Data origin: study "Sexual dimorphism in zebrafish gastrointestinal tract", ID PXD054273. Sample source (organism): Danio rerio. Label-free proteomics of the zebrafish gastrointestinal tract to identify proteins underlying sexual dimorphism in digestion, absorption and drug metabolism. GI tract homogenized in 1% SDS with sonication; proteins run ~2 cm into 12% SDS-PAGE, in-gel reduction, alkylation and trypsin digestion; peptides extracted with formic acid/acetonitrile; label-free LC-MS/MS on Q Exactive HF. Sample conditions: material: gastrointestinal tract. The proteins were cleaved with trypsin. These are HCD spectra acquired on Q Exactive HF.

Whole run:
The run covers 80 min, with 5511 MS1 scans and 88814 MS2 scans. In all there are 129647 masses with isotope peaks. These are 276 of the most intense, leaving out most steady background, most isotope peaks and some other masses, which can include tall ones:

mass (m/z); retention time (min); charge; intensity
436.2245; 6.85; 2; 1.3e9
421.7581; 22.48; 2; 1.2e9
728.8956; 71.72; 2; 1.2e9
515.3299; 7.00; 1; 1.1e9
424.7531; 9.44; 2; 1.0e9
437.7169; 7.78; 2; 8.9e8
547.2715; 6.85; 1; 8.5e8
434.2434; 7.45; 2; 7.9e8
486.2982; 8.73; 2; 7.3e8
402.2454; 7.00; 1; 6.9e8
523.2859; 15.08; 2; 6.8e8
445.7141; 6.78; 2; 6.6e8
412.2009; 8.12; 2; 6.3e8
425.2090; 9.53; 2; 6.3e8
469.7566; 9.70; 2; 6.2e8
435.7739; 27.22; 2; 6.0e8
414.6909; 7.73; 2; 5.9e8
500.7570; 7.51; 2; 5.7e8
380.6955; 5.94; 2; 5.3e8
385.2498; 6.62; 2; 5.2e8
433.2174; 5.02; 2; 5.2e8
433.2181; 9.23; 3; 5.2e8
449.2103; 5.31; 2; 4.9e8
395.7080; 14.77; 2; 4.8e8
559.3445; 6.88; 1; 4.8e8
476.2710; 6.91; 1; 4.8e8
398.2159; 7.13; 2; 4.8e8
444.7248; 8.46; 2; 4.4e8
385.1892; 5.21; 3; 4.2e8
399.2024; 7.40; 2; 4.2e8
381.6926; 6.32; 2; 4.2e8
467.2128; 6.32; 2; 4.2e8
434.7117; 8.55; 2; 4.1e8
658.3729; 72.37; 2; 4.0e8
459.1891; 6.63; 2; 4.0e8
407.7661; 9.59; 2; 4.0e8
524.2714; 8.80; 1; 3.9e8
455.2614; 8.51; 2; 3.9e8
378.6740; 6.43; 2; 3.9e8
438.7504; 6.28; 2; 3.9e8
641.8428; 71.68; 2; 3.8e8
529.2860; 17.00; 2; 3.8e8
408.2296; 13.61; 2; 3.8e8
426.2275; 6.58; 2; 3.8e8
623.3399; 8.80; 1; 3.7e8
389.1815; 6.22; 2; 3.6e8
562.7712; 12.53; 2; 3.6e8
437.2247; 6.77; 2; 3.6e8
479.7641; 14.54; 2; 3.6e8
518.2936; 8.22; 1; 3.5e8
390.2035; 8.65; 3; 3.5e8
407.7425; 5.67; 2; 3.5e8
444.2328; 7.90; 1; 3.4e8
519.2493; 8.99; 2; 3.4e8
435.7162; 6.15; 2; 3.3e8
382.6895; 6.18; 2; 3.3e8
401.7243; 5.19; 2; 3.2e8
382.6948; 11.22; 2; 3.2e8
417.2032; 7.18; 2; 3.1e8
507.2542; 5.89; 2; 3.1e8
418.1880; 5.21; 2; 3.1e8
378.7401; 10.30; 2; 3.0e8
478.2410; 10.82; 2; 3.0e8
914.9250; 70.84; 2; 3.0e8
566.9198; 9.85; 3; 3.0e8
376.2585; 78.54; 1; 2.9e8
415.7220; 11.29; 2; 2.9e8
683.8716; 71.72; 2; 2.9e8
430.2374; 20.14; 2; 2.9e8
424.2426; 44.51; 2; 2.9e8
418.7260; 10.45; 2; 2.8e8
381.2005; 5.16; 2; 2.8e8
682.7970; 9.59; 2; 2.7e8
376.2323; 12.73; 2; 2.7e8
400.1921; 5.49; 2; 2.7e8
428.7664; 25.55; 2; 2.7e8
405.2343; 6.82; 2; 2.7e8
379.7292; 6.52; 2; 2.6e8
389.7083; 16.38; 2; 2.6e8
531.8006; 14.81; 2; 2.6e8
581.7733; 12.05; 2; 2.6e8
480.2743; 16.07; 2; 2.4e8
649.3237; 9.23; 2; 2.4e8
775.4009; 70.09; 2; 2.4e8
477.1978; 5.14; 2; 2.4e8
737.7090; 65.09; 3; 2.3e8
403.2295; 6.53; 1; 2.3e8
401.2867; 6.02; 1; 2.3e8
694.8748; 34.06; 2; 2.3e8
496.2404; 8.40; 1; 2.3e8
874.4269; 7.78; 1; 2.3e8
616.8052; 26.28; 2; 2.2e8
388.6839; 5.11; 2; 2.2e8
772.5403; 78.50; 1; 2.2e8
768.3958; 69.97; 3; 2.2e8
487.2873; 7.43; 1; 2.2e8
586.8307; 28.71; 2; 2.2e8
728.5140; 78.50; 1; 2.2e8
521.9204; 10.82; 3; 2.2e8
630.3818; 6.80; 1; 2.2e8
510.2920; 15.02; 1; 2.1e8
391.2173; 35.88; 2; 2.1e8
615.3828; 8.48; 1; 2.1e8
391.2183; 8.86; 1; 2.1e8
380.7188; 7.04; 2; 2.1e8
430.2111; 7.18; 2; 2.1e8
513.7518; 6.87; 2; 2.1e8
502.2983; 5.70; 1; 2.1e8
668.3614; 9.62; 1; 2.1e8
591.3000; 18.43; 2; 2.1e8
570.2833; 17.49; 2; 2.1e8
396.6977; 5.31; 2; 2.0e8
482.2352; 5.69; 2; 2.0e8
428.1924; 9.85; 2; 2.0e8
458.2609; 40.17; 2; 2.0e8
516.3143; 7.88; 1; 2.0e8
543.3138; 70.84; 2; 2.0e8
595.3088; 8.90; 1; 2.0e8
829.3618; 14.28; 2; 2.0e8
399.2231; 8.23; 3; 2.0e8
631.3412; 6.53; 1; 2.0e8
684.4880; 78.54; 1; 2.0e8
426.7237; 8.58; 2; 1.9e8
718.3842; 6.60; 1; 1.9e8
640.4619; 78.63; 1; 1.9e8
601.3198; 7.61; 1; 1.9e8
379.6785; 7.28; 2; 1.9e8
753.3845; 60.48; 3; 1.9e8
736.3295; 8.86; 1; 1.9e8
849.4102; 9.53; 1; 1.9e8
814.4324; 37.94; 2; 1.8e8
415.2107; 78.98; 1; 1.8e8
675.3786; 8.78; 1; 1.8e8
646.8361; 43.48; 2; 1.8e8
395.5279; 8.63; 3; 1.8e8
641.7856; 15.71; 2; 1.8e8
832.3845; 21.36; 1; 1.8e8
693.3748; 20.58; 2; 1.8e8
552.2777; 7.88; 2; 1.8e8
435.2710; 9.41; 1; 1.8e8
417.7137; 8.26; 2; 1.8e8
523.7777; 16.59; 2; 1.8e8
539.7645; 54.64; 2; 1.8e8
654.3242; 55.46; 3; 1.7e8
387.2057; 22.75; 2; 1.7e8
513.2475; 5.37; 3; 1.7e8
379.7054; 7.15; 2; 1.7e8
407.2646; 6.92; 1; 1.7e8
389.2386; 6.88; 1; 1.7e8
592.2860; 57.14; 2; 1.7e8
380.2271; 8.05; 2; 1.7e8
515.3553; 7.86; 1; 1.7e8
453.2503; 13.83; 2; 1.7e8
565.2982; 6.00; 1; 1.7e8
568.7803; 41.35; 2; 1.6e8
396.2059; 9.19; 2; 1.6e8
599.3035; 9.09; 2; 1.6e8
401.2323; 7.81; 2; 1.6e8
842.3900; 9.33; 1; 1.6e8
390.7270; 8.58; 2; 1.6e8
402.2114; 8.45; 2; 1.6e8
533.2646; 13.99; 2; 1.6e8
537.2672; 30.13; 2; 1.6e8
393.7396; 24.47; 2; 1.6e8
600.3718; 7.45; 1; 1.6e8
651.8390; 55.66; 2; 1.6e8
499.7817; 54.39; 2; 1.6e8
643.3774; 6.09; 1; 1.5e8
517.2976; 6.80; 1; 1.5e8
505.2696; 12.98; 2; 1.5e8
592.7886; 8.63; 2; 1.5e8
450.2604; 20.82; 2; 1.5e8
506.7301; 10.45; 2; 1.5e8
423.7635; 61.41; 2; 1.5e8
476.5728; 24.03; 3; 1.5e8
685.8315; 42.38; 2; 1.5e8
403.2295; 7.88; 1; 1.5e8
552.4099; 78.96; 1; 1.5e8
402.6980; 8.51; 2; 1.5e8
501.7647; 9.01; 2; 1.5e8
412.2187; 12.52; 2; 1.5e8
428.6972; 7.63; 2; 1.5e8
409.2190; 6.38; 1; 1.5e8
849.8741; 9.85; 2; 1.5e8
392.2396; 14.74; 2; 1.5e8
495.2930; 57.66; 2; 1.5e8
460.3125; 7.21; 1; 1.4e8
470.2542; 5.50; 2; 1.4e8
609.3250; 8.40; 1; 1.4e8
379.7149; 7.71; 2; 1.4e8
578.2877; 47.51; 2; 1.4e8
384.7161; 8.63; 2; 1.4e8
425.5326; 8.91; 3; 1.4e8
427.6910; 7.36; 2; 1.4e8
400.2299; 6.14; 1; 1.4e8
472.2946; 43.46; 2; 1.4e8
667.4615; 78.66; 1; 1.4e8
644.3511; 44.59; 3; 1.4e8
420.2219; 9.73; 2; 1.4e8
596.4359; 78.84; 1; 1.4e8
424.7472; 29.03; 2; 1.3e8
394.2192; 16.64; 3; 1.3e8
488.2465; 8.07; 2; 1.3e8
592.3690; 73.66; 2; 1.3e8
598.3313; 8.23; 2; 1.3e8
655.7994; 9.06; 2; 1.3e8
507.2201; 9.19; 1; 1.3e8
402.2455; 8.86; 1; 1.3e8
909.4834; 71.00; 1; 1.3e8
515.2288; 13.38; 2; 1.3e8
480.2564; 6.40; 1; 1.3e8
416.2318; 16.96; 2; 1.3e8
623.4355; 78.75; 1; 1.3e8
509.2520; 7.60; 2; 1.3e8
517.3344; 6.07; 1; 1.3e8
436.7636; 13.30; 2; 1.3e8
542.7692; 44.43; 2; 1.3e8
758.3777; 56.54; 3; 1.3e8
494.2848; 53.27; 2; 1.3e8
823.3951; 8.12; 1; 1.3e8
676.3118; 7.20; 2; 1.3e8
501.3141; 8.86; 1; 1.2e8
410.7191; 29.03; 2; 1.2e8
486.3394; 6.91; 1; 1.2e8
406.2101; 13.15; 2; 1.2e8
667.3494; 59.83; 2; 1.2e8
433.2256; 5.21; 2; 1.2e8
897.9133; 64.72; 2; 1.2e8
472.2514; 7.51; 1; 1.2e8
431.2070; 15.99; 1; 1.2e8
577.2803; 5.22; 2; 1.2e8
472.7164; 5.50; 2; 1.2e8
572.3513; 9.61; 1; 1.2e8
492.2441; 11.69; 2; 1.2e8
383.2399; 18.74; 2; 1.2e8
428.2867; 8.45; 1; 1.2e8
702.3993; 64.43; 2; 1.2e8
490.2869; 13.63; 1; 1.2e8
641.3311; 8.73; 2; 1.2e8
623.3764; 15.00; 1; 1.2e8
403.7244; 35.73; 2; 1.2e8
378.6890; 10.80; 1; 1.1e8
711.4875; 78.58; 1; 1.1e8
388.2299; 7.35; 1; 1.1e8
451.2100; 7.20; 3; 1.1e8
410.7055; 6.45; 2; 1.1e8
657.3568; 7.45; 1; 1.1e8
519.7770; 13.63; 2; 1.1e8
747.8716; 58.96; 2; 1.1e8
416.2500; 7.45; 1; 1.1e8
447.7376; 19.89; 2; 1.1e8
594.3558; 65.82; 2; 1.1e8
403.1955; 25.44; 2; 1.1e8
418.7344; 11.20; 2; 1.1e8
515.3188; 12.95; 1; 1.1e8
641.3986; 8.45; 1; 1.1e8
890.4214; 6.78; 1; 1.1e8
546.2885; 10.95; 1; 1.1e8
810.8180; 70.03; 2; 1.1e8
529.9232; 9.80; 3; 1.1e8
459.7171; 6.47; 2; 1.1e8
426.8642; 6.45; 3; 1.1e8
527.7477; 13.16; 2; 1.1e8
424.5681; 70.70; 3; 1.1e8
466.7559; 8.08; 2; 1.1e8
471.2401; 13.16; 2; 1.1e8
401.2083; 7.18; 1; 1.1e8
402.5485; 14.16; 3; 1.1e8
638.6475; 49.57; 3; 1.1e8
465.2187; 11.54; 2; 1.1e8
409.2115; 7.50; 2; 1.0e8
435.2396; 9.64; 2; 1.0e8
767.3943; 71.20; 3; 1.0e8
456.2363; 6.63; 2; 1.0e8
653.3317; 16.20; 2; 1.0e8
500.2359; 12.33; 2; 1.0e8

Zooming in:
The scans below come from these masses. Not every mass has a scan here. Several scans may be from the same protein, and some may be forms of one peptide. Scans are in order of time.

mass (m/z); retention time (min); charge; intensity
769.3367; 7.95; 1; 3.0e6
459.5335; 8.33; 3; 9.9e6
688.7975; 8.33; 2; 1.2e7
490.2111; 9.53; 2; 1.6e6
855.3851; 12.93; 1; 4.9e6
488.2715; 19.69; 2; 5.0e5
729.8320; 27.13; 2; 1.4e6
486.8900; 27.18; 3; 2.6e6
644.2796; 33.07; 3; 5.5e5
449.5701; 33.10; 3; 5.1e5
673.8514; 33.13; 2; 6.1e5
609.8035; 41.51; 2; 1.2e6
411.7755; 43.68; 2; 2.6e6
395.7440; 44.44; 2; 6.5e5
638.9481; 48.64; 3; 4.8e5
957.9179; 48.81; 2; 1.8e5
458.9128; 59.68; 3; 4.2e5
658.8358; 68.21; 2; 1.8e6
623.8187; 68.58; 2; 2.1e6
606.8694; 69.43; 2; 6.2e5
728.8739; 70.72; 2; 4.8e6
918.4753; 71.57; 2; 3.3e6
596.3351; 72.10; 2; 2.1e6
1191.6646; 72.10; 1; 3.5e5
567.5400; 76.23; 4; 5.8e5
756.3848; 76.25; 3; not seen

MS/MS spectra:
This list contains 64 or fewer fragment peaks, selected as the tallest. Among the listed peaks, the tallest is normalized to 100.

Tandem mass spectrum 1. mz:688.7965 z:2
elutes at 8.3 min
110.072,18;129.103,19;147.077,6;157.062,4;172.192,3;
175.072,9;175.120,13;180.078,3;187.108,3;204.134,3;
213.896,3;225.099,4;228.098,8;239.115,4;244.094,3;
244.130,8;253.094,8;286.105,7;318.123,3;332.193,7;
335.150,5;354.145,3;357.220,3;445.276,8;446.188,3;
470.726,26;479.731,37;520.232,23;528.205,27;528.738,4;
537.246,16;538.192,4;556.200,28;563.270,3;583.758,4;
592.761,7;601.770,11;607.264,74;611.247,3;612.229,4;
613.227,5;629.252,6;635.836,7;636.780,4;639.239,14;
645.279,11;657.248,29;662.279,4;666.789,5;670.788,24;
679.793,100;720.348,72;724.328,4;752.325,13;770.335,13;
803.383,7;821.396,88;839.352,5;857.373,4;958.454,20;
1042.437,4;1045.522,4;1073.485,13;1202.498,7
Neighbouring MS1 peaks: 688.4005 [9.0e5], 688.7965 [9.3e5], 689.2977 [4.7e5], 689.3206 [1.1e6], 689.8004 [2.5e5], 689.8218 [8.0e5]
Peak identities:
175.120,y(1) +R
335.150,y(2) +C(+57.02)
520.232,y(4) +GQ
607.264,y(5) +S
720.348,y(6) +L
821.396,y(7) +T
958.454,y(8) +H
479.731,y(8)²⁺
1073.485,y(9) +D
537.246,y(9)²⁺
601.770,y(10)²⁺ +E
645.279,y(11)²⁺ +S
175.072,b(2) +SS
556.200,b(5) +EDH
657.248,b(6) +T
770.335,b(7) +L
857.373,b(8) +S
1042.437,b(10) +GQ
318.123,y(2)-NH3
446.188,y(3)-NH3
803.383,y(7)-H2O
470.726,y(8)-H2O²⁺
592.761,y(10)-H2O²⁺
157.062,b(2)-H2O
286.105,b(3)-H2O
538.192,b(5)-H2O
639.239,b(6)-H2O
752.325,b(7)-H2O
839.352,b(8)-H2O
147.077,a(2)
528.205,a(5)
629.252,a(6)
679.793,parent-H2O²⁺
225.099,int. DH-CO
239.115,int. HT
253.094,int. DH
110.072,imm(H)
Ranking:
- SSEDHTLSGQC(+57.02)R 99%
Source protein: Metalloendopeptidase (mep1a.1, Q5RHM1)

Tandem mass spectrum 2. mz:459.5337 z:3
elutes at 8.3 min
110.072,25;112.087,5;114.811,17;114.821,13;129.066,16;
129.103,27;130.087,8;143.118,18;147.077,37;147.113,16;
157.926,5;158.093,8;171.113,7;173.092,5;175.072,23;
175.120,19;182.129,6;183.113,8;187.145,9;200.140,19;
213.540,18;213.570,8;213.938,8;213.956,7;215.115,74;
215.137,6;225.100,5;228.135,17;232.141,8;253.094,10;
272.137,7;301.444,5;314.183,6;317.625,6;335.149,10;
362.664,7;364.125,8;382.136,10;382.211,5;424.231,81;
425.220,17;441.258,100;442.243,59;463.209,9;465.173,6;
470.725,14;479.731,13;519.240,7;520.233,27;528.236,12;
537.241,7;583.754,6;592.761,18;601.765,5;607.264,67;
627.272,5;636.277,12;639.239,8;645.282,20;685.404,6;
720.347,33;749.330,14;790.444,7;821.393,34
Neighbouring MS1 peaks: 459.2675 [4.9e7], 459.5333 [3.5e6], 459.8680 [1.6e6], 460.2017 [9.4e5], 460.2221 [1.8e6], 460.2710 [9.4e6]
Same neutral mass as scan 1, at another charge and at about the same time. Shared peaks include scan 1's y(4), y(5), y(6), y(7), y(8)²⁺, y(9)²⁺, y(10)²⁺ and y(11)²⁺.
Peak identities:
175.120,y(1) +R
335.149,y(2) +C(+57.02)
463.209,y(3) +Q
520.233,y(4) +G
607.264,y(5) +S
720.347,y(6) +L
821.393,y(7) +T
479.731,y(8)²⁺ +H
537.241,y(9)²⁺ +D
601.765,y(10)²⁺ +E
645.282,y(11)²⁺ +S
175.072,b(2) +SS
158.093,y(1)-NH3
470.725,y(8)-H2O²⁺
528.236,y(9)-H2O²⁺
592.761,y(10)-H2O²⁺
636.277,y(11)-H2O²⁺
639.239,b(6)-H2O
147.077,a(2)
364.125,int. EDH-H2O
382.136,int. EDH
110.072,imm(H)
112.087,imm(R-NH3)
Ranking:
- SSEDHTLSGQC(+57.02)R 99%
Source protein: Metalloendopeptidase (mep1a.1, Q5RHM1)

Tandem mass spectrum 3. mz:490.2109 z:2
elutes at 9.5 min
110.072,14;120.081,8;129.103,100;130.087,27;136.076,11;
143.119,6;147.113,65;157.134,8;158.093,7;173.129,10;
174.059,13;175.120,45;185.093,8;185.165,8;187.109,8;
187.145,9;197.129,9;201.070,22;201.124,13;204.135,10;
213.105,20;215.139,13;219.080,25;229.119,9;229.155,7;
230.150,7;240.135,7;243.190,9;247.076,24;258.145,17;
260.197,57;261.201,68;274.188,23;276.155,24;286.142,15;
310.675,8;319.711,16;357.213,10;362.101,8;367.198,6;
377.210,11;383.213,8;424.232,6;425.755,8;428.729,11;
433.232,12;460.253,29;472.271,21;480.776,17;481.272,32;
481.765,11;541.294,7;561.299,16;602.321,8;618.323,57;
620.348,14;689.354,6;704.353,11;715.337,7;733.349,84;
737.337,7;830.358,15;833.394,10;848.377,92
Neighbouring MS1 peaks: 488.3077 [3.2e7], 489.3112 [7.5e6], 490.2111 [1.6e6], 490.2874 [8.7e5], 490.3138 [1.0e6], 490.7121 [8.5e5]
Peak identities:
175.120,y(1) +R
274.188,y(2) +V
460.253,y(4) +GE
561.299,y(5) +T
618.323,y(6) +G
733.349,y(7) +D
848.377,y(8) +D
247.076,b(2) +MD
362.101,b(3) +D
158.093,y(1)-NH3
715.337,y(7)-H2O
830.358,y(8)-H2O
219.080,a(2)
286.142,int. GEV
Ranking:
- MDDGTGEVR 99%
Source protein: Metalloendopeptidase (mep1a.1, Q5RHM1)

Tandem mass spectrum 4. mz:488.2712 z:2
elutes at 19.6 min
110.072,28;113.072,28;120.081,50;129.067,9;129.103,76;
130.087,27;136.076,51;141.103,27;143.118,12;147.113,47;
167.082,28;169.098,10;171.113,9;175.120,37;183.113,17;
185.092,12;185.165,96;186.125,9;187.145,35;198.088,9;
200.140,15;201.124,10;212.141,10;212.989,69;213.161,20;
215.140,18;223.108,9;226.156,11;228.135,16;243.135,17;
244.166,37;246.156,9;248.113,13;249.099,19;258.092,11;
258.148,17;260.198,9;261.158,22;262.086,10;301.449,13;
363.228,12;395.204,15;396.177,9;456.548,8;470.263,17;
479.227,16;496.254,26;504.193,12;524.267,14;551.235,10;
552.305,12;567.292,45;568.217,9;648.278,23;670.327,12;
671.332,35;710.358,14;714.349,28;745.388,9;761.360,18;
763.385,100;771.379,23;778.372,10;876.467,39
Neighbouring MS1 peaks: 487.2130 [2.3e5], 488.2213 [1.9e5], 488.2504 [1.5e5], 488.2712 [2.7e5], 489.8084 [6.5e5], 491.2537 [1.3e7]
Peak identities: -
Ranking: no peptide assigned

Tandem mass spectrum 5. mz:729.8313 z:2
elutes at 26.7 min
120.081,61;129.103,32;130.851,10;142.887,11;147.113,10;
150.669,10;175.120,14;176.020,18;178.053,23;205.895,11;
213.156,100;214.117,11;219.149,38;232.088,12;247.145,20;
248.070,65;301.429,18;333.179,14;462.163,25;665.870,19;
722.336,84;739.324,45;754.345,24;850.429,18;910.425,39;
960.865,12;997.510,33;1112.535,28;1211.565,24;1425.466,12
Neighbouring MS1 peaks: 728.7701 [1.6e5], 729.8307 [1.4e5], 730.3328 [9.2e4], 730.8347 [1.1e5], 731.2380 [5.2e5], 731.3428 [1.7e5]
Peak identities:
147.113,y(1) +K
333.179,y(3) +GE
722.336,y(6) +PYE
850.429,y(7) +K
997.510,y(8) +F
1112.535,y(9) +D
248.070,b(2) +SC(+57.02)
462.163,b(4) +VD
129.103,y(1)-H2O
120.081,imm(F)
Ranking:
- SC(+57.02)VDFKPYEGEK 99%
Source protein: Metalloendopeptidase (mep1a.1, Q5RHM1)

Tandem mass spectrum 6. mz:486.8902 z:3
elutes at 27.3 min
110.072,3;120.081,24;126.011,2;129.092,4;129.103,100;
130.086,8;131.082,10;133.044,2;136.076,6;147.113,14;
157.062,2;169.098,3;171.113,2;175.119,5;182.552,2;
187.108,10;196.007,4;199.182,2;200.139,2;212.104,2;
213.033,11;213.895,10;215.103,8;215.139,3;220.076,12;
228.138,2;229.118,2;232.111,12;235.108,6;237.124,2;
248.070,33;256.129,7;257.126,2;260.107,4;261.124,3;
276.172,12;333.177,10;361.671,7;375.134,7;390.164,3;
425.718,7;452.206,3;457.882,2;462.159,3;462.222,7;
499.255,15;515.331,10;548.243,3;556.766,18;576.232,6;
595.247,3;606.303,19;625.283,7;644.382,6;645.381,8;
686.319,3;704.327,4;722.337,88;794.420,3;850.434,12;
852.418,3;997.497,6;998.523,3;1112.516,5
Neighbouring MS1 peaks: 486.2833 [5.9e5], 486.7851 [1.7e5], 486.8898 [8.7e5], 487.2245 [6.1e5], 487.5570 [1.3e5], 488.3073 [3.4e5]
The same neutral mass as scan 5, in a different charge state. The peaks in common include scan 5's b(2), b(4), y(1), y(3), y(6), y(7), y(8) and y(9).
Peak identities:
147.113,y(1) +K
333.177,y(3) +GE
462.222,y(4) +E
625.283,y(5) +Y
722.337,y(6) +P
361.671,y(6)²⁺
850.434,y(7) +K
425.718,y(7)²⁺
997.497,y(8) +F
499.255,y(8)²⁺
1112.516,y(9) +D
556.766,y(9)²⁺
606.303,y(10)²⁺ +V
686.319,y(11)²⁺ +C(+57.02)
457.882,y(11)³⁺
248.070,b(2) +SC(+57.02)
462.159,b(4) +VD
129.103,y(1)-H2O
130.086,y(1)-NH3
704.327,y(6)-H2O
220.076,a(2)
187.108,int. VD-CO
215.103,int. VD
232.111,int. C(+57.02)V-CO
260.107,int. C(+57.02)V
261.124,int. PY
276.172,int. FK
375.134,int. C(+57.02)VD
390.164,int. PYE
576.232,int. PYEGE
120.081,imm(F)
133.044,imm(C(cam))
136.076,imm(Y)
Ranking:
- SC(+57.02)VDFKPYEGEK 99%
Source protein: Metalloendopeptidase (mep1a.1, Q5RHM1)

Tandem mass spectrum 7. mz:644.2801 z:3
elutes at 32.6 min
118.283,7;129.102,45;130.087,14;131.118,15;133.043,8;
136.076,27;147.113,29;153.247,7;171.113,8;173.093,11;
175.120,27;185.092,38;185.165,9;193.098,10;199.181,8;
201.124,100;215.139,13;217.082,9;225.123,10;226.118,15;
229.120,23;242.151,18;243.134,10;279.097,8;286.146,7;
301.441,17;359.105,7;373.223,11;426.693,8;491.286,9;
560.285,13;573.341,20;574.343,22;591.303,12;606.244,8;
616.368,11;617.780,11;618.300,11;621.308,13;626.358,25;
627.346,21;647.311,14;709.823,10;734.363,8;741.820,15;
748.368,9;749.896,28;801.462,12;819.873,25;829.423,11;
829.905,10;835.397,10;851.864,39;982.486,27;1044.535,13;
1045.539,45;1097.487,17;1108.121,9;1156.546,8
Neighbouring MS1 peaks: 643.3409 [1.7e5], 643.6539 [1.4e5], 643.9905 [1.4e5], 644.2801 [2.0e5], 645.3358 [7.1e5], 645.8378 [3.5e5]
Peak identities:
175.120,y(1) +R
560.285,y(5)
647.311,y(6) +S
835.397,y(8) +TS
1097.487,y(10) +FD
617.780,y(11)²⁺ +H
741.820,y(13)²⁺ +TM(+15.99)
851.864,y(15)²⁺ +GY
229.120,b(2) +DL
286.146,b(3) +G
709.823,y(13)-CH4SO²⁺
201.124,a(2)
136.076,imm(Y)
Ranking:
- DLGYTM(+15.99)HFDTSSGQAER 99%
Source protein: Metalloendopeptidase (mep1a.1, Q5RHM1)

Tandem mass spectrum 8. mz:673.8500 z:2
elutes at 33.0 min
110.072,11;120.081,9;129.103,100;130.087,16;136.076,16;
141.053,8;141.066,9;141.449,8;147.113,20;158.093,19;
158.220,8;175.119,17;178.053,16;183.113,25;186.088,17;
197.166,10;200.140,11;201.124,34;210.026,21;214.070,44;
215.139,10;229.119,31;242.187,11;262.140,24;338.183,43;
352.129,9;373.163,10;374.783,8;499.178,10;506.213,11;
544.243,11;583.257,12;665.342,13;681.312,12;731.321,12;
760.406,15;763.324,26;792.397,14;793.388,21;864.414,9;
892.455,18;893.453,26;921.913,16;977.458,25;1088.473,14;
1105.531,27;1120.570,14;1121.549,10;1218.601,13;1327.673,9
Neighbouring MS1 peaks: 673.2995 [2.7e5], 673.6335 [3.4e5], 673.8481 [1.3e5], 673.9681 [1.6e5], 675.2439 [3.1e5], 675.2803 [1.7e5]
Peak identities:
147.113,y(1) +K
262.140,y(2) +D
506.213,y(4) +DE
763.324,y(6) +WA
977.458,y(8) +TI
1105.531,y(9) +Q
1218.601,y(10) +L
242.187,b(2) +KL
129.103,y(1)-H2O
130.087,y(1)-NH3
373.163,y(6)-H2O²⁺
665.342,parent-NH3²⁺
Ranking:
- KLQTIWADEDK 99%
Source protein: Metalloendopeptidase (mep1a.1, Q5RHM1)

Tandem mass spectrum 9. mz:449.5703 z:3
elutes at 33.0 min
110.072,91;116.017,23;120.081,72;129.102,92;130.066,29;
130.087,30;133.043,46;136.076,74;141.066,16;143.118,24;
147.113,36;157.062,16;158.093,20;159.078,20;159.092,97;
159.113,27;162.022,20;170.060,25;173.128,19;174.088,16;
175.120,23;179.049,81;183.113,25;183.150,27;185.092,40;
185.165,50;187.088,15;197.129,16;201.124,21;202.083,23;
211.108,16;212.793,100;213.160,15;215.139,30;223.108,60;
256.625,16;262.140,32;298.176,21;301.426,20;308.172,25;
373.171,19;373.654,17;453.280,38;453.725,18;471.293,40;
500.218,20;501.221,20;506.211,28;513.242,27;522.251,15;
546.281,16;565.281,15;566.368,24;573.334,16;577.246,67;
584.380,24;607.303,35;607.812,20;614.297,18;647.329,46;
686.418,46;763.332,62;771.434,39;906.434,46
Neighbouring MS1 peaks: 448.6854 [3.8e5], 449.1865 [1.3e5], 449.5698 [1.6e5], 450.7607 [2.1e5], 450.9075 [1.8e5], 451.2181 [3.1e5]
Same neutral mass as scan 8, in a different charge state and at about the same time. Shared peaks include scan 8's y(1), y(2), y(4) and y(6).
Peak identities:
147.113,y(1) +K
262.140,y(2) +D
506.211,y(4) +DE
577.246,y(5) +A
763.332,y(6) +W
471.293,b(4)
584.380,b(5) +I
129.102,y(1)-H2O
130.087,y(1)-NH3
373.171,y(3)-H2O
187.088,y(3)-H2O²⁺
373.654,y(6)-NH3²⁺
453.280,b(4)-H2O
566.368,b(5)-H2O
159.092,imm(W)
Ranking:
- KLQTIWADEDK 99%
Source protein: Metalloendopeptidase (mep1a.1, Q5RHM1)

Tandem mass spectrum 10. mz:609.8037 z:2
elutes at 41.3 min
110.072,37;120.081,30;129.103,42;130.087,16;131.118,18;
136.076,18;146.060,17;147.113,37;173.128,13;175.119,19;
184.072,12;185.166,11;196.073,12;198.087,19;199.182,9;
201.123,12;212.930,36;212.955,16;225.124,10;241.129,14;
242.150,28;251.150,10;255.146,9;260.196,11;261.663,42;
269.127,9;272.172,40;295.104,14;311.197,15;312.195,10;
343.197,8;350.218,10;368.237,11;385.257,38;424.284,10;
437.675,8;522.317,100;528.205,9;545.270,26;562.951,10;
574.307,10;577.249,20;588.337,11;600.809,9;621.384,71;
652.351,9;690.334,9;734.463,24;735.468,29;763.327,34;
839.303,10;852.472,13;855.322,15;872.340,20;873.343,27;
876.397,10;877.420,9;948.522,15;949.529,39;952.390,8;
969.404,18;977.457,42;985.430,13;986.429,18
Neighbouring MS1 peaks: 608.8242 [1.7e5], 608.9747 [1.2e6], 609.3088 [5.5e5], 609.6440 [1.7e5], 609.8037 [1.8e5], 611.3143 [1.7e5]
Against scan 8, the neutral mass is about 128.09 Da lighter. Shared peaks include scan 8's y(1), y(6) and y(8).
Peak identities:
147.113,y(1) +K
577.249,y(5)
763.327,y(6) +W
977.457,y(8) +TI
242.150,b(2) +LQ
343.197,b(3) +T
129.103,y(1)-H2O
130.087,y(1)-NH3
225.124,b(2)-NH3
Ranking:
- LQTIWADEDK 99%
Source protein: Metalloendopeptidase (mep1a.1, Q5RHM1)

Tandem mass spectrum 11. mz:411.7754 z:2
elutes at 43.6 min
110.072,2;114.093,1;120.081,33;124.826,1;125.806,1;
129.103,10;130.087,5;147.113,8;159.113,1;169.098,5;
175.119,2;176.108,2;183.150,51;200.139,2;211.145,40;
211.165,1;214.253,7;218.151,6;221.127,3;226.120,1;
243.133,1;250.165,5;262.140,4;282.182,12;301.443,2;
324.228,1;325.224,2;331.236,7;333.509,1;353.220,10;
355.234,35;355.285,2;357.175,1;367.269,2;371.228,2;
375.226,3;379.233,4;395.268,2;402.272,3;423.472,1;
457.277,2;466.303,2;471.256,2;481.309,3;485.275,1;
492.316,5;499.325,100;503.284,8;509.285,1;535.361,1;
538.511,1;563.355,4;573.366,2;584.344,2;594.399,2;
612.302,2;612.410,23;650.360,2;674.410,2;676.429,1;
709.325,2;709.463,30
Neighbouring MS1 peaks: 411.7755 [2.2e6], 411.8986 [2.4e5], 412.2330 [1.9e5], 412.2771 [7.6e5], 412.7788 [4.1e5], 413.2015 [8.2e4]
Peak identities:
147.113,y(1) +K
218.151,y(2) +A
331.236,y(3) +L
402.272,y(4) +A
499.325,y(5) +P
250.165,y(5)²⁺
612.410,y(6) +L
709.463,y(7) +P
355.234,y(7)²⁺
211.145,b(2) +LP
324.228,b(3) +L
492.316,b(5) +PA
129.103,y(1)-H2O
130.087,y(1)-NH3
200.139,y(2)-H2O
183.150,a(2)
169.098,int. PA
282.182,int. LPA
353.220,int. PALA
379.233,int. PLPA
395.268,int. LPAL
563.355,int. PLPALA
Ranking:
- LPLPALAK 95%
Source protein: Ubiquitin-protein ligase E3A (ube3a, Q5U398)

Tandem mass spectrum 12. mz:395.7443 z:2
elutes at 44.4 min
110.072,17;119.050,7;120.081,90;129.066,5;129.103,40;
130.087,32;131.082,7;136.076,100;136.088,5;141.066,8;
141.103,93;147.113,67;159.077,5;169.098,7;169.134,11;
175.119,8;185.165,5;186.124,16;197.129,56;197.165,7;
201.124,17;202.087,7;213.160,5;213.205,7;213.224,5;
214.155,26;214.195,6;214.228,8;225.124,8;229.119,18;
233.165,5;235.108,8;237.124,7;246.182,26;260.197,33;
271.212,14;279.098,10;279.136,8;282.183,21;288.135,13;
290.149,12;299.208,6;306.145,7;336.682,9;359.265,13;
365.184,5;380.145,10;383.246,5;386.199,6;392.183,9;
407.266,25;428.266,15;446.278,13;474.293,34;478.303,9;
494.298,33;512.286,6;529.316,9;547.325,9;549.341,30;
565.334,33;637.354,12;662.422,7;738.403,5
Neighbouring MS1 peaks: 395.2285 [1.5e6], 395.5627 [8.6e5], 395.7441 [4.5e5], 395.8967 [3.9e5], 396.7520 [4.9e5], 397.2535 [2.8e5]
Peak identities:
147.113,y(1) +K
186.124,b(2) +KG
299.208,b(3) +I
446.278,b(4) +F
547.325,b(5) +T
129.103,y(1)-H2O
130.087,y(1)-NH3
169.098,b(2)-NH3
282.183,b(3)-NH3
428.266,b(4)-H2O
529.316,b(5)-H2O
271.212,a(3)
120.081,imm(F)
Ranking:
- KGIFTPK 70%
Source protein: Uncharacterized protein (LOC141377889, A0AC58HDI6), if the peptide is right

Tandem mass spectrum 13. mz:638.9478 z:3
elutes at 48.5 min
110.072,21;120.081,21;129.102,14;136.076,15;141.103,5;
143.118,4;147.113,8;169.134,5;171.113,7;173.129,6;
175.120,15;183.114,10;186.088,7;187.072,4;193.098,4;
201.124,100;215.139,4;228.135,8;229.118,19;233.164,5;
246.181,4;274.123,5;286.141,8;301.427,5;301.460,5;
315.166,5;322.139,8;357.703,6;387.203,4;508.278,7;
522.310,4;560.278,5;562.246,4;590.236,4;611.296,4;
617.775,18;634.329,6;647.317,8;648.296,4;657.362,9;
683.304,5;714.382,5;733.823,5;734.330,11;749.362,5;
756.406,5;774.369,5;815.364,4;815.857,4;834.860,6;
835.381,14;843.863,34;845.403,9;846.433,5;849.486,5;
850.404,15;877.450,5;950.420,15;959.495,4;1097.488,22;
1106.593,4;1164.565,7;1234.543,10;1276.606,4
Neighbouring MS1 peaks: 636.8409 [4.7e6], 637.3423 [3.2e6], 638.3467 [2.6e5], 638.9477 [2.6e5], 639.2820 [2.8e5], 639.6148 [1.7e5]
Compared with scan 7, the neutral mass is about 16.00 Da lighter. Shared peaks include scan 7's b(2), b(3), y(1), y(5), y(6), y(8), y(10) and y(11)²⁺. Moved by the same mass, divided by the ion's charge: scan 7's y(13)²⁺ to 733.823, y(15)²⁺ to 843.863.
Peak identities:
175.120,y(1) +R
560.278,y(5)
647.317,y(6) +S
734.330,y(7) +S
835.381,y(8) +T
950.420,y(9) +D
1097.488,y(10) +F
1234.543,y(11) +H
617.775,y(11)²⁺
683.304,y(12)²⁺ +M
733.823,y(13)²⁺ +T
815.364,y(14)²⁺ +Y
843.863,y(15)²⁺ +G
229.118,b(2) +DL
286.141,b(3) +G
834.860,y(15)-H2O²⁺
201.124,a(2)
143.118,int. LG-CO
171.113,int. LG
186.088,int. GQ
322.139,int. GYT
110.072,imm(H)
120.081,imm(F)
136.076,imm(Y)
Ranking:
- DLGYTMHFDTSSGQAER 99%
Source protein: Metalloendopeptidase (mep1a.1, Q5RHM1)

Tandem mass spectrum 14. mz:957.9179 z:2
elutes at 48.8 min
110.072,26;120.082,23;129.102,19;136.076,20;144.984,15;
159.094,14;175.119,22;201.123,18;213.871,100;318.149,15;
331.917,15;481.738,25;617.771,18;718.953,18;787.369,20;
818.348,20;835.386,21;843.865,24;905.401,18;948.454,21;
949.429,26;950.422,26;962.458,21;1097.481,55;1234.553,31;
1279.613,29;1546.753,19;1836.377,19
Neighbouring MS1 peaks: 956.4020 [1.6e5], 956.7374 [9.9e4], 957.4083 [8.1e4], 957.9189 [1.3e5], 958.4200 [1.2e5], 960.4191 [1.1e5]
Same neutral mass as scan 13, in a different charge state and at about the same time. Shared peaks include that scan's y(1), y(8), y(9), y(10), y(11), y(11)²⁺ and y(15)²⁺.
Peak identities:
175.119,y(1) +R
835.386,y(8)
950.422,y(9) +D
1097.481,y(10) +F
1234.553,y(11) +H
617.771,y(11)²⁺
843.865,y(15)²⁺
818.348,b(7)
201.123,a(2)
110.072,imm(H)
120.082,imm(F)
136.076,imm(Y)
Ranking:
- DLGYTMHFDTSSGQAER 90%
Source protein: Metalloendopeptidase (mep1a.1, Q5RHM1)

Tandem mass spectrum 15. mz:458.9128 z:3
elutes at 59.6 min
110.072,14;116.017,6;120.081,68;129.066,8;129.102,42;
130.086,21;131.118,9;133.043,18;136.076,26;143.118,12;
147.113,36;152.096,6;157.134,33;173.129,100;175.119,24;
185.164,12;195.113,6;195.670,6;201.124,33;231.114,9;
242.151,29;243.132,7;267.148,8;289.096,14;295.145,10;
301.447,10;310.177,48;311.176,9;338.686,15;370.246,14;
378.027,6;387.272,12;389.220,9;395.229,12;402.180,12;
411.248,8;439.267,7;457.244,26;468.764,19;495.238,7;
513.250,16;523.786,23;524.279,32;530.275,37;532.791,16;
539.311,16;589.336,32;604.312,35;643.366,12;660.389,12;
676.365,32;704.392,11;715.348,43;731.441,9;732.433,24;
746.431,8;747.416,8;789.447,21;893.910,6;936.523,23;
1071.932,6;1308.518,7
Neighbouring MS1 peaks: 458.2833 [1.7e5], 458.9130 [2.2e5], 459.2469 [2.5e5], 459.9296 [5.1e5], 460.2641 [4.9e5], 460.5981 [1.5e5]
Peak identities:
147.113,y(1) +K
310.177,y(2) +Y
457.244,y(3) +F
604.312,y(4) +F
370.246,b(3) +KLQ
530.275,b(4) +C(+57.02)
643.366,b(5) +L
129.102,y(1)-H2O
130.086,y(1)-NH3
715.348,y(5)-NH3
513.250,b(4)-NH3
524.279,b(8)-H2O²⁺
389.220,int. LQF
402.180,int. LQC(+57.02)
120.081,imm(F)
133.043,imm(C(cam))
136.076,imm(Y)
Ranking:
- KLQC(+57.02)LQFFYK 99%
Source protein: Metalloendopeptidase (mep1a.1, Q5RHM1)

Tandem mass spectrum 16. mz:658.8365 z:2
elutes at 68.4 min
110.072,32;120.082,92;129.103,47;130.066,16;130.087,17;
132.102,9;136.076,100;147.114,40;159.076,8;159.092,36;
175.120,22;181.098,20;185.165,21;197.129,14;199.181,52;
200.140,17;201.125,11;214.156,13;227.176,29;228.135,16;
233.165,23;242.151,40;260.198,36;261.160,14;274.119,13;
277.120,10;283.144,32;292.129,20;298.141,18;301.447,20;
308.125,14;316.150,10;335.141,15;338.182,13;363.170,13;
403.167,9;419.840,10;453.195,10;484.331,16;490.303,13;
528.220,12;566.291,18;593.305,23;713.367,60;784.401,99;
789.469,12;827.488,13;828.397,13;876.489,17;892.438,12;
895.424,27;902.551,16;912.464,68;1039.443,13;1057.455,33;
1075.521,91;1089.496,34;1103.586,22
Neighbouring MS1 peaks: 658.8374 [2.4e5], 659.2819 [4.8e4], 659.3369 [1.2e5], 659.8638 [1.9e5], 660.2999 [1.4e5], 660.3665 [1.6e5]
Peak identities:
175.120,y(1) +R
338.182,y(2) +Y
566.291,y(4) +EV
713.367,y(5) +F
784.401,y(6) +A
912.464,y(7) +Q
1075.521,y(8) +Y
242.151,b(3) +GAI
895.424,y(7)-NH3
214.156,a(3)
277.120,int. FE
292.129,int. YQ
363.170,int. YQA
120.082,imm(F)
136.076,imm(Y)
Ranking:
- GAIYQAFEVYR 99%
Source protein: Metalloendopeptidase (mep1a.1, Q5RHM1)

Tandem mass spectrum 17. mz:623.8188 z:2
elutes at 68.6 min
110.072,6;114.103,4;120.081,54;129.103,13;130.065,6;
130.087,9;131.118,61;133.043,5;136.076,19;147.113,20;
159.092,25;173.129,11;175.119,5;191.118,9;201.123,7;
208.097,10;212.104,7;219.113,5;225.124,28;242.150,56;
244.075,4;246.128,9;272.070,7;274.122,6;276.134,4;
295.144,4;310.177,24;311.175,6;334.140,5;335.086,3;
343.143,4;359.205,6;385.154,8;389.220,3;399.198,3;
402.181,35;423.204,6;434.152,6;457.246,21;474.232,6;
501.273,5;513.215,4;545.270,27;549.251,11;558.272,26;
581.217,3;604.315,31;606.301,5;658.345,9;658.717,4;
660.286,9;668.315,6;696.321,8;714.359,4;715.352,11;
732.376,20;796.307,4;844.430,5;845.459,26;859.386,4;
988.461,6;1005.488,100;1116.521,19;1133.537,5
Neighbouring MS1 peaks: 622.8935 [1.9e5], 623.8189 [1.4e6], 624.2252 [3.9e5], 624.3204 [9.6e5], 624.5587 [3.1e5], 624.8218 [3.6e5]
Compared with scan 15, the neutral mass is about 128.09 Da lighter. Shared peaks include that scan's y(1), y(2), y(3) and y(4). Shifted by that mass: scan 15's b(3) to 242.150 (b(2) here), b(4) to 402.181 (b(3) here).
Peak identities:
147.113,y(1) +K
310.177,y(2) +Y
457.246,y(3) +F
604.315,y(4) +F
732.376,y(5) +Q
845.459,y(6) +L
1005.488,y(7) +C(+57.02)
1133.537,y(8) +Q
242.150,b(2) +LQ
402.181,b(3) +C(+57.02)
129.103,y(1)-H2O
130.087,y(1)-NH3
715.352,y(5)-NH3
988.461,y(7)-NH3
1116.521,y(8)-NH3
225.124,b(2)-NH3
385.154,b(3)-NH3
246.128,int. C(+57.02)L-CO
274.122,int. C(+57.02)L
276.134,int. QF
295.144,int. FF
389.220,int. LQF
423.204,int. QFF
549.251,int. C(+57.02)LQF
120.081,imm(F)
133.043,imm(C(cam))
136.076,imm(Y)
Ranking:
- LQC(+57.02)LQFFYK 99%
Source protein: Metalloendopeptidase (mep1a.1, Q5RHM1)

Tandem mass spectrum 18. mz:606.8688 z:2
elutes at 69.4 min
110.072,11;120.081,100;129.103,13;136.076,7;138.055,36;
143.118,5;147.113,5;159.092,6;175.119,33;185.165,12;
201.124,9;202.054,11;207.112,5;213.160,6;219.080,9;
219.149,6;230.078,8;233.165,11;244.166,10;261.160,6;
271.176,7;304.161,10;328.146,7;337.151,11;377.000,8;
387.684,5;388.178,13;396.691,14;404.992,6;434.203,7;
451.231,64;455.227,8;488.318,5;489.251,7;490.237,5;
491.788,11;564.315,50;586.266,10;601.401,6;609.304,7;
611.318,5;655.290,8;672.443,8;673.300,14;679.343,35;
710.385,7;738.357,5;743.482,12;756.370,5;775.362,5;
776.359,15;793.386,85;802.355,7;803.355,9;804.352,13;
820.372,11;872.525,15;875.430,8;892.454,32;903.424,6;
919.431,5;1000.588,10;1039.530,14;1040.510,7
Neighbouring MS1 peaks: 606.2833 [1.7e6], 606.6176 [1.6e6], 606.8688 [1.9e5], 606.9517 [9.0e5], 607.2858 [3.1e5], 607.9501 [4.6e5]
Peak identities:
175.119,y(1) +R
488.318,y(4) +SLL
601.401,y(5) +L
672.443,y(6) +A
743.482,y(7) +A
872.525,y(8) +E
1000.588,y(9) +Q
213.160,b(2) +VL
271.176,y(2)-NH3
491.788,y(9)-H2O²⁺
185.165,a(2)
Ranking:
- VLQEAALSLLR 90%
Source protein: Vacuolar protein sorting-associated protein 11 homolog (vps11, A0AB32TWK3)

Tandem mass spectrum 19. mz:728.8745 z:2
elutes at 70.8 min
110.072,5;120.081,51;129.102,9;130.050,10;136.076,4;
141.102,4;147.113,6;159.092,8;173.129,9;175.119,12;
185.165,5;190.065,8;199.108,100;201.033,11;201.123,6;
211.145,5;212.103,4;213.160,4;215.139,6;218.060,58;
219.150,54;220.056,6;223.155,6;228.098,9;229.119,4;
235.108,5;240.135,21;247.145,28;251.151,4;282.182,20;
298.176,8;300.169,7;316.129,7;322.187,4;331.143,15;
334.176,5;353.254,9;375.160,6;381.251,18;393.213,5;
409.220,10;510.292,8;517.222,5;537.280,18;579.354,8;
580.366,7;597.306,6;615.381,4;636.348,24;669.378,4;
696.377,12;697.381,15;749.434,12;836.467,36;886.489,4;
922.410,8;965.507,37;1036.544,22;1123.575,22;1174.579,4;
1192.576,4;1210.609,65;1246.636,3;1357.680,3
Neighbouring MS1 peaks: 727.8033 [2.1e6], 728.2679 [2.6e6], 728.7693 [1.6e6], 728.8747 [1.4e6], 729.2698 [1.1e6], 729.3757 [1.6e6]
Peak identities:
175.119,y(1) +R
322.187,y(2) +F
409.220,y(3) +S
537.280,y(4) +Q
636.348,y(5) +V
749.434,y(6) +L
836.467,y(7) +S
965.507,y(8) +E
1036.544,y(9) +A
1123.575,y(10) +S
1210.609,y(11) +S
1357.680,y(12) +F
247.145,b(2) +VF
334.176,b(3) +S
219.150,a(2)
173.129,int. SL-CO
185.165,int. LV-CO
201.123,int. SL
213.160,int. LV
235.108,int. FS
120.081,imm(F)
Ranking:
- VFSSAESLVQSFR 99%
Source protein: Ubiquitin-protein ligase E3A (ube3a, Q5U398)

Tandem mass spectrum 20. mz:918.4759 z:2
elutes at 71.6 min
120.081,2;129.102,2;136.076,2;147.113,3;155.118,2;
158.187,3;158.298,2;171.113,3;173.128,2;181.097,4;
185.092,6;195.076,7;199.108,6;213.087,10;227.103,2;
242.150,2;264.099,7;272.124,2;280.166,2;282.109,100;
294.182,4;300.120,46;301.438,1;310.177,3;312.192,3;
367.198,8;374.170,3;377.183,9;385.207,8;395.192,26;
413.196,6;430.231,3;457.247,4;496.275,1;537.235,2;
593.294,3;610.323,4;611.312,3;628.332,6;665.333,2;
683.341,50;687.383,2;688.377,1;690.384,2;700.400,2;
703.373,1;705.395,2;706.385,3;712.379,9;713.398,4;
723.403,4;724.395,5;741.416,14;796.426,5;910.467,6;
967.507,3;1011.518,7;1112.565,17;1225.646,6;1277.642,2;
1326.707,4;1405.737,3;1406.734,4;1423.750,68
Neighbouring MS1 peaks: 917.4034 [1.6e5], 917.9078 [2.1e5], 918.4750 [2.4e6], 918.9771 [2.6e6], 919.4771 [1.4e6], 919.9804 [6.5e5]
Peak identities:
147.113,y(1) +K
310.177,y(2) +Y
457.247,y(3) +F
683.341,y(5) +PE
796.426,y(6) +I
910.467,y(7) +N
1011.518,y(8) +T
1112.565,y(9) +T
1225.646,y(10) +I
1326.707,y(11) +T
1423.750,y(12) +P
712.379,y(12)²⁺
213.087,b(2) +DP
300.120,b(3) +S
724.395,b(7)
129.102,y(1)-H2O
665.333,y(5)-H2O
1405.737,y(12)-H2O
1406.734,y(12)-NH3
703.373,y(12)-H2O²⁺
195.076,b(2)-H2O
282.109,b(3)-H2O
395.192,b(4)-H2O
593.294,b(6)-H2O
706.385,b(7)-H2O
185.092,a(2)
272.124,a(3)
171.113,int. PT-CO
181.097,int. PT-H2O
199.108,int. PT
227.103,int. PE
294.182,int. IPT-H2O
312.192,int. IPT
374.170,int. PEF
430.231,int. ITTN
496.275,int. PSIPT
537.235,int. PEFY
628.332,int. PTITTN
120.081,imm(F)
136.076,imm(Y)
Ranking:
- DPSIPTITTNIPEFYK 99%
Source protein: Metalloendopeptidase (mep1a.1, Q5RHM1)

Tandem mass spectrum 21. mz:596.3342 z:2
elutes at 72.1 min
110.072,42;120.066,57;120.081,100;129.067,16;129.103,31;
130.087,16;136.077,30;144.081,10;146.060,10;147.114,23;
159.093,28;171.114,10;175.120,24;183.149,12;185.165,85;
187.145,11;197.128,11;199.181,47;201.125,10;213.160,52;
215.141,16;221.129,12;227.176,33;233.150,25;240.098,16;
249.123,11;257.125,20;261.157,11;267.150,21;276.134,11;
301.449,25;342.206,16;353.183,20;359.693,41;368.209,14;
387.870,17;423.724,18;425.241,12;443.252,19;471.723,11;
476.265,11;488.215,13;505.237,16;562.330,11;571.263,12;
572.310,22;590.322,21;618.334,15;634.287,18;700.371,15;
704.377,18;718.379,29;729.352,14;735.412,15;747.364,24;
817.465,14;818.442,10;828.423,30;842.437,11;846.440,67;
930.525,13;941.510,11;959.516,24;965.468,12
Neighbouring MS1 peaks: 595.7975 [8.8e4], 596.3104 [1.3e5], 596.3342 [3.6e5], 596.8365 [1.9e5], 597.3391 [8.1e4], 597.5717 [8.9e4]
Peak identities:
120.066,y(1) +T
233.150,y(2) +I
213.160,b(2) +LV
342.206,b(3) +E
443.252,b(4) +T
590.322,b(5) +F
718.379,b(6) +Q
846.440,b(7) +Q
959.516,b(8) +L
215.141,y(2)-H2O
425.241,b(4)-H2O
572.310,b(5)-H2O
700.371,b(6)-H2O
828.423,b(7)-H2O
941.510,b(8)-H2O
185.165,a(2)
562.330,a(5)
818.442,a(7)
199.181,int. LI-CO
221.129,int. TF-CO
227.176,int. LI
249.123,int. TF
257.125,int. QQ
276.134,int. FQ
120.081,imm(F)
Ranking:
- LVETFQQLIT 99%
Source protein: Ubiquitin-protein ligase E3A (ube3a, Q5U398)

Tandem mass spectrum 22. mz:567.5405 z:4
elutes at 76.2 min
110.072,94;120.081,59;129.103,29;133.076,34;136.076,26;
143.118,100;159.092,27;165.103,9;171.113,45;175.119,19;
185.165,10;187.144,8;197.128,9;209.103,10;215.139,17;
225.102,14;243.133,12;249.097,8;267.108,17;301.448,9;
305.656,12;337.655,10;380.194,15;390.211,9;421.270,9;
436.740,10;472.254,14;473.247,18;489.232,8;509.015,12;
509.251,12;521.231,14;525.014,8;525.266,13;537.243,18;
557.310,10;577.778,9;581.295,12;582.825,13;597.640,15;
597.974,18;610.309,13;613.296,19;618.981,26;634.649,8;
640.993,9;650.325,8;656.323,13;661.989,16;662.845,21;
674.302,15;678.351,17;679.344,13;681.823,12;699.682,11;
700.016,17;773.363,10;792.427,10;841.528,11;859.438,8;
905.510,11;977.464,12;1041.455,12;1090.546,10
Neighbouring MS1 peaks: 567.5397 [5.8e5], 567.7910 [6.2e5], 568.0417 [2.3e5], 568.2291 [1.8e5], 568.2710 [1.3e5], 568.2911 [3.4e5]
Peak identities:
175.119,y(1) +R
390.211,y(3) +QS
537.243,y(4) +M(+15.99)
674.302,y(5) +H
337.655,y(5)²⁺
1041.455,y(8) +GFY
521.231,y(8)²⁺
577.778,y(9)²⁺ +L
613.296,y(10)²⁺ +A
681.823,y(11)²⁺ +H
859.438,y(14)²⁺ +ELL
618.981,y(15)³⁺ +H
661.989,y(16)³⁺ +E
699.682,y(17)³⁺ +I
525.014,y(17)⁴⁺
171.113,b(2) +AV
679.344,b(6)
792.427,b(7) +L
905.510,b(8) +L
557.310,b(10)²⁺ +HA
473.247,y(4)-CH4SO
610.309,y(5)-CH4SO
305.656,y(5)-CH4SO²⁺
977.464,y(8)-CH4SO
489.232,y(8)-CH4SO²⁺
1090.546,y(9)-CH4SO
581.295,y(10)-CH4SO²⁺
143.118,a(2)
209.103,int. HA
215.139,int. IE-CO
243.133,int. IE
249.097,int. EH-H2O
267.108,int. EH
380.194,int. IEH
110.072,imm(H)
120.081,imm(F)
136.076,imm(Y)
525.266,y(17)⁴⁺ iso1
700.016,y(17)³⁺ iso1
Ranking:
- AVIEHELLHALGFYHM(+15.99)QSR 99%
Source protein: Metalloendopeptidase (mep1a.1, Q5RHM1)

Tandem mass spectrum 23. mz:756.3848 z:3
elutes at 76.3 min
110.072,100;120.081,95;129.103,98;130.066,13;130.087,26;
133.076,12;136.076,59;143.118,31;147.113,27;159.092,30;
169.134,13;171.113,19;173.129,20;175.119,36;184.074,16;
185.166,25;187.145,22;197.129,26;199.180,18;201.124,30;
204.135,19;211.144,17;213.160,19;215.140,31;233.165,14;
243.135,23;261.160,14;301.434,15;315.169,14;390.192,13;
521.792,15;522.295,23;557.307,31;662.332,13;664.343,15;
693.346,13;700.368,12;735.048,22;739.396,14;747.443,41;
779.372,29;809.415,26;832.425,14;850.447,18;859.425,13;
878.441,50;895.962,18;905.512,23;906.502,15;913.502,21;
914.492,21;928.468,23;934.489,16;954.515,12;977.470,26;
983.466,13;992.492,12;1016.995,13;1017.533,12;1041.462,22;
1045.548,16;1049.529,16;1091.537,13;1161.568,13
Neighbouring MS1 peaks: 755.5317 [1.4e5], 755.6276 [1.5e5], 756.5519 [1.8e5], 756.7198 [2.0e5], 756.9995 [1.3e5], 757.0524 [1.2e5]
Same neutral mass as scan 22, at another charge and at about the same time. The peaks in common include scan 22's b(2), b(8), b(10)²⁺, y(1), y(8) and y(14)²⁺.
Peak identities:
175.119,y(1) +R
1041.462,y(8)
859.425,y(14)²⁺
992.492,y(16)²⁺ +EH
171.113,b(2) +AV
905.512,b(8)
521.792,b(9)²⁺ +H
557.307,b(10)²⁺ +A
983.466,y(16)-H2O²⁺
143.118,a(2)
110.072,imm(H)
120.081,imm(F)
136.076,imm(Y)
Ranking:
- AVIEHELLHALGFYHM(+15.99)QSR 90%
Source protein: Metalloendopeptidase (mep1a.1, Q5RHM1)

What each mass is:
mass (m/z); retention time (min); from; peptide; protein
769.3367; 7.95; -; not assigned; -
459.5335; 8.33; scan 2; SSEDHTLSGQC(+57.02)R; mep1a.1
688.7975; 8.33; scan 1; SSEDHTLSGQC(+57.02)R; mep1a.1
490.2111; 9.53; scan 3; MDDGTGEVR; mep1a.1
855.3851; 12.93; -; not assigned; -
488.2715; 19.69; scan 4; not assigned; -
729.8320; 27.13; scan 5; SC(+57.02)VDFKPYEGEK; mep1a.1
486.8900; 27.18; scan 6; SC(+57.02)VDFKPYEGEK; mep1a.1
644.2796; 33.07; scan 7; DLGYTM(+15.99)HFDTSSGQAER; mep1a.1
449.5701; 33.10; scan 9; KLQTIWADEDK; mep1a.1
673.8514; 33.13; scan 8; KLQTIWADEDK; mep1a.1
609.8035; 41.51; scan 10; LQTIWADEDK; mep1a.1
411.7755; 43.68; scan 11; LPLPALAK; ube3a
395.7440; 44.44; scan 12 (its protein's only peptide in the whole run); KGIFTPK (uncertain); Uncharacterized protein (A0AC58HDI6), if the peptide is right (rests on one peptide)
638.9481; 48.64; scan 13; DLGYTMHFDTSSGQAER; mep1a.1
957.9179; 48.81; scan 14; DLGYTMHFDTSSGQAER; mep1a.1
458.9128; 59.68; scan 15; KLQC(+57.02)LQFFYK; mep1a.1
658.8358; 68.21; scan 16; GAIYQAFEVYR; mep1a.1
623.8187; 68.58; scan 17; LQC(+57.02)LQFFYK; mep1a.1
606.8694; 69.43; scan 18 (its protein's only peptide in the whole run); VLQEAALSLLR; vps11 (rests on one peptide)
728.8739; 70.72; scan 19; VFSSAESLVQSFR; ube3a
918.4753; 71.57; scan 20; DPSIPTITTNIPEFYK; mep1a.1
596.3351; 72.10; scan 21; LVETFQQLIT; ube3a
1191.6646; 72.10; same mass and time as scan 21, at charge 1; LVETFQQLIT; ube3a
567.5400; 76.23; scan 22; AVIEHELLHALGFYHM(+15.99)QSR; mep1a.1
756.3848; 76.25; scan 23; AVIEHELLHALGFYHM(+15.99)QSR; mep1a.1

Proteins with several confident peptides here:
- Scans 1, 2, 3, 5, 6, 7, 8, 9, 10, 13, 14, 15, 16, 17, 20, 22 and 23: 11 peptides of Metalloendopeptidase (mep1a.1, Q5RHM1). These scans cover residues 85-95, 98-109, 143-161, 214-229, 286-314, 328-337, 352-360 and 364-374 of its 598 residues.
- Scans 11, 19 and 21: 3 peptides of Ubiquitin-protein ligase E3A (ube3a, Q5U398). These scans cover residues 138-150, 298-305 and 321-330 of its 857 residues.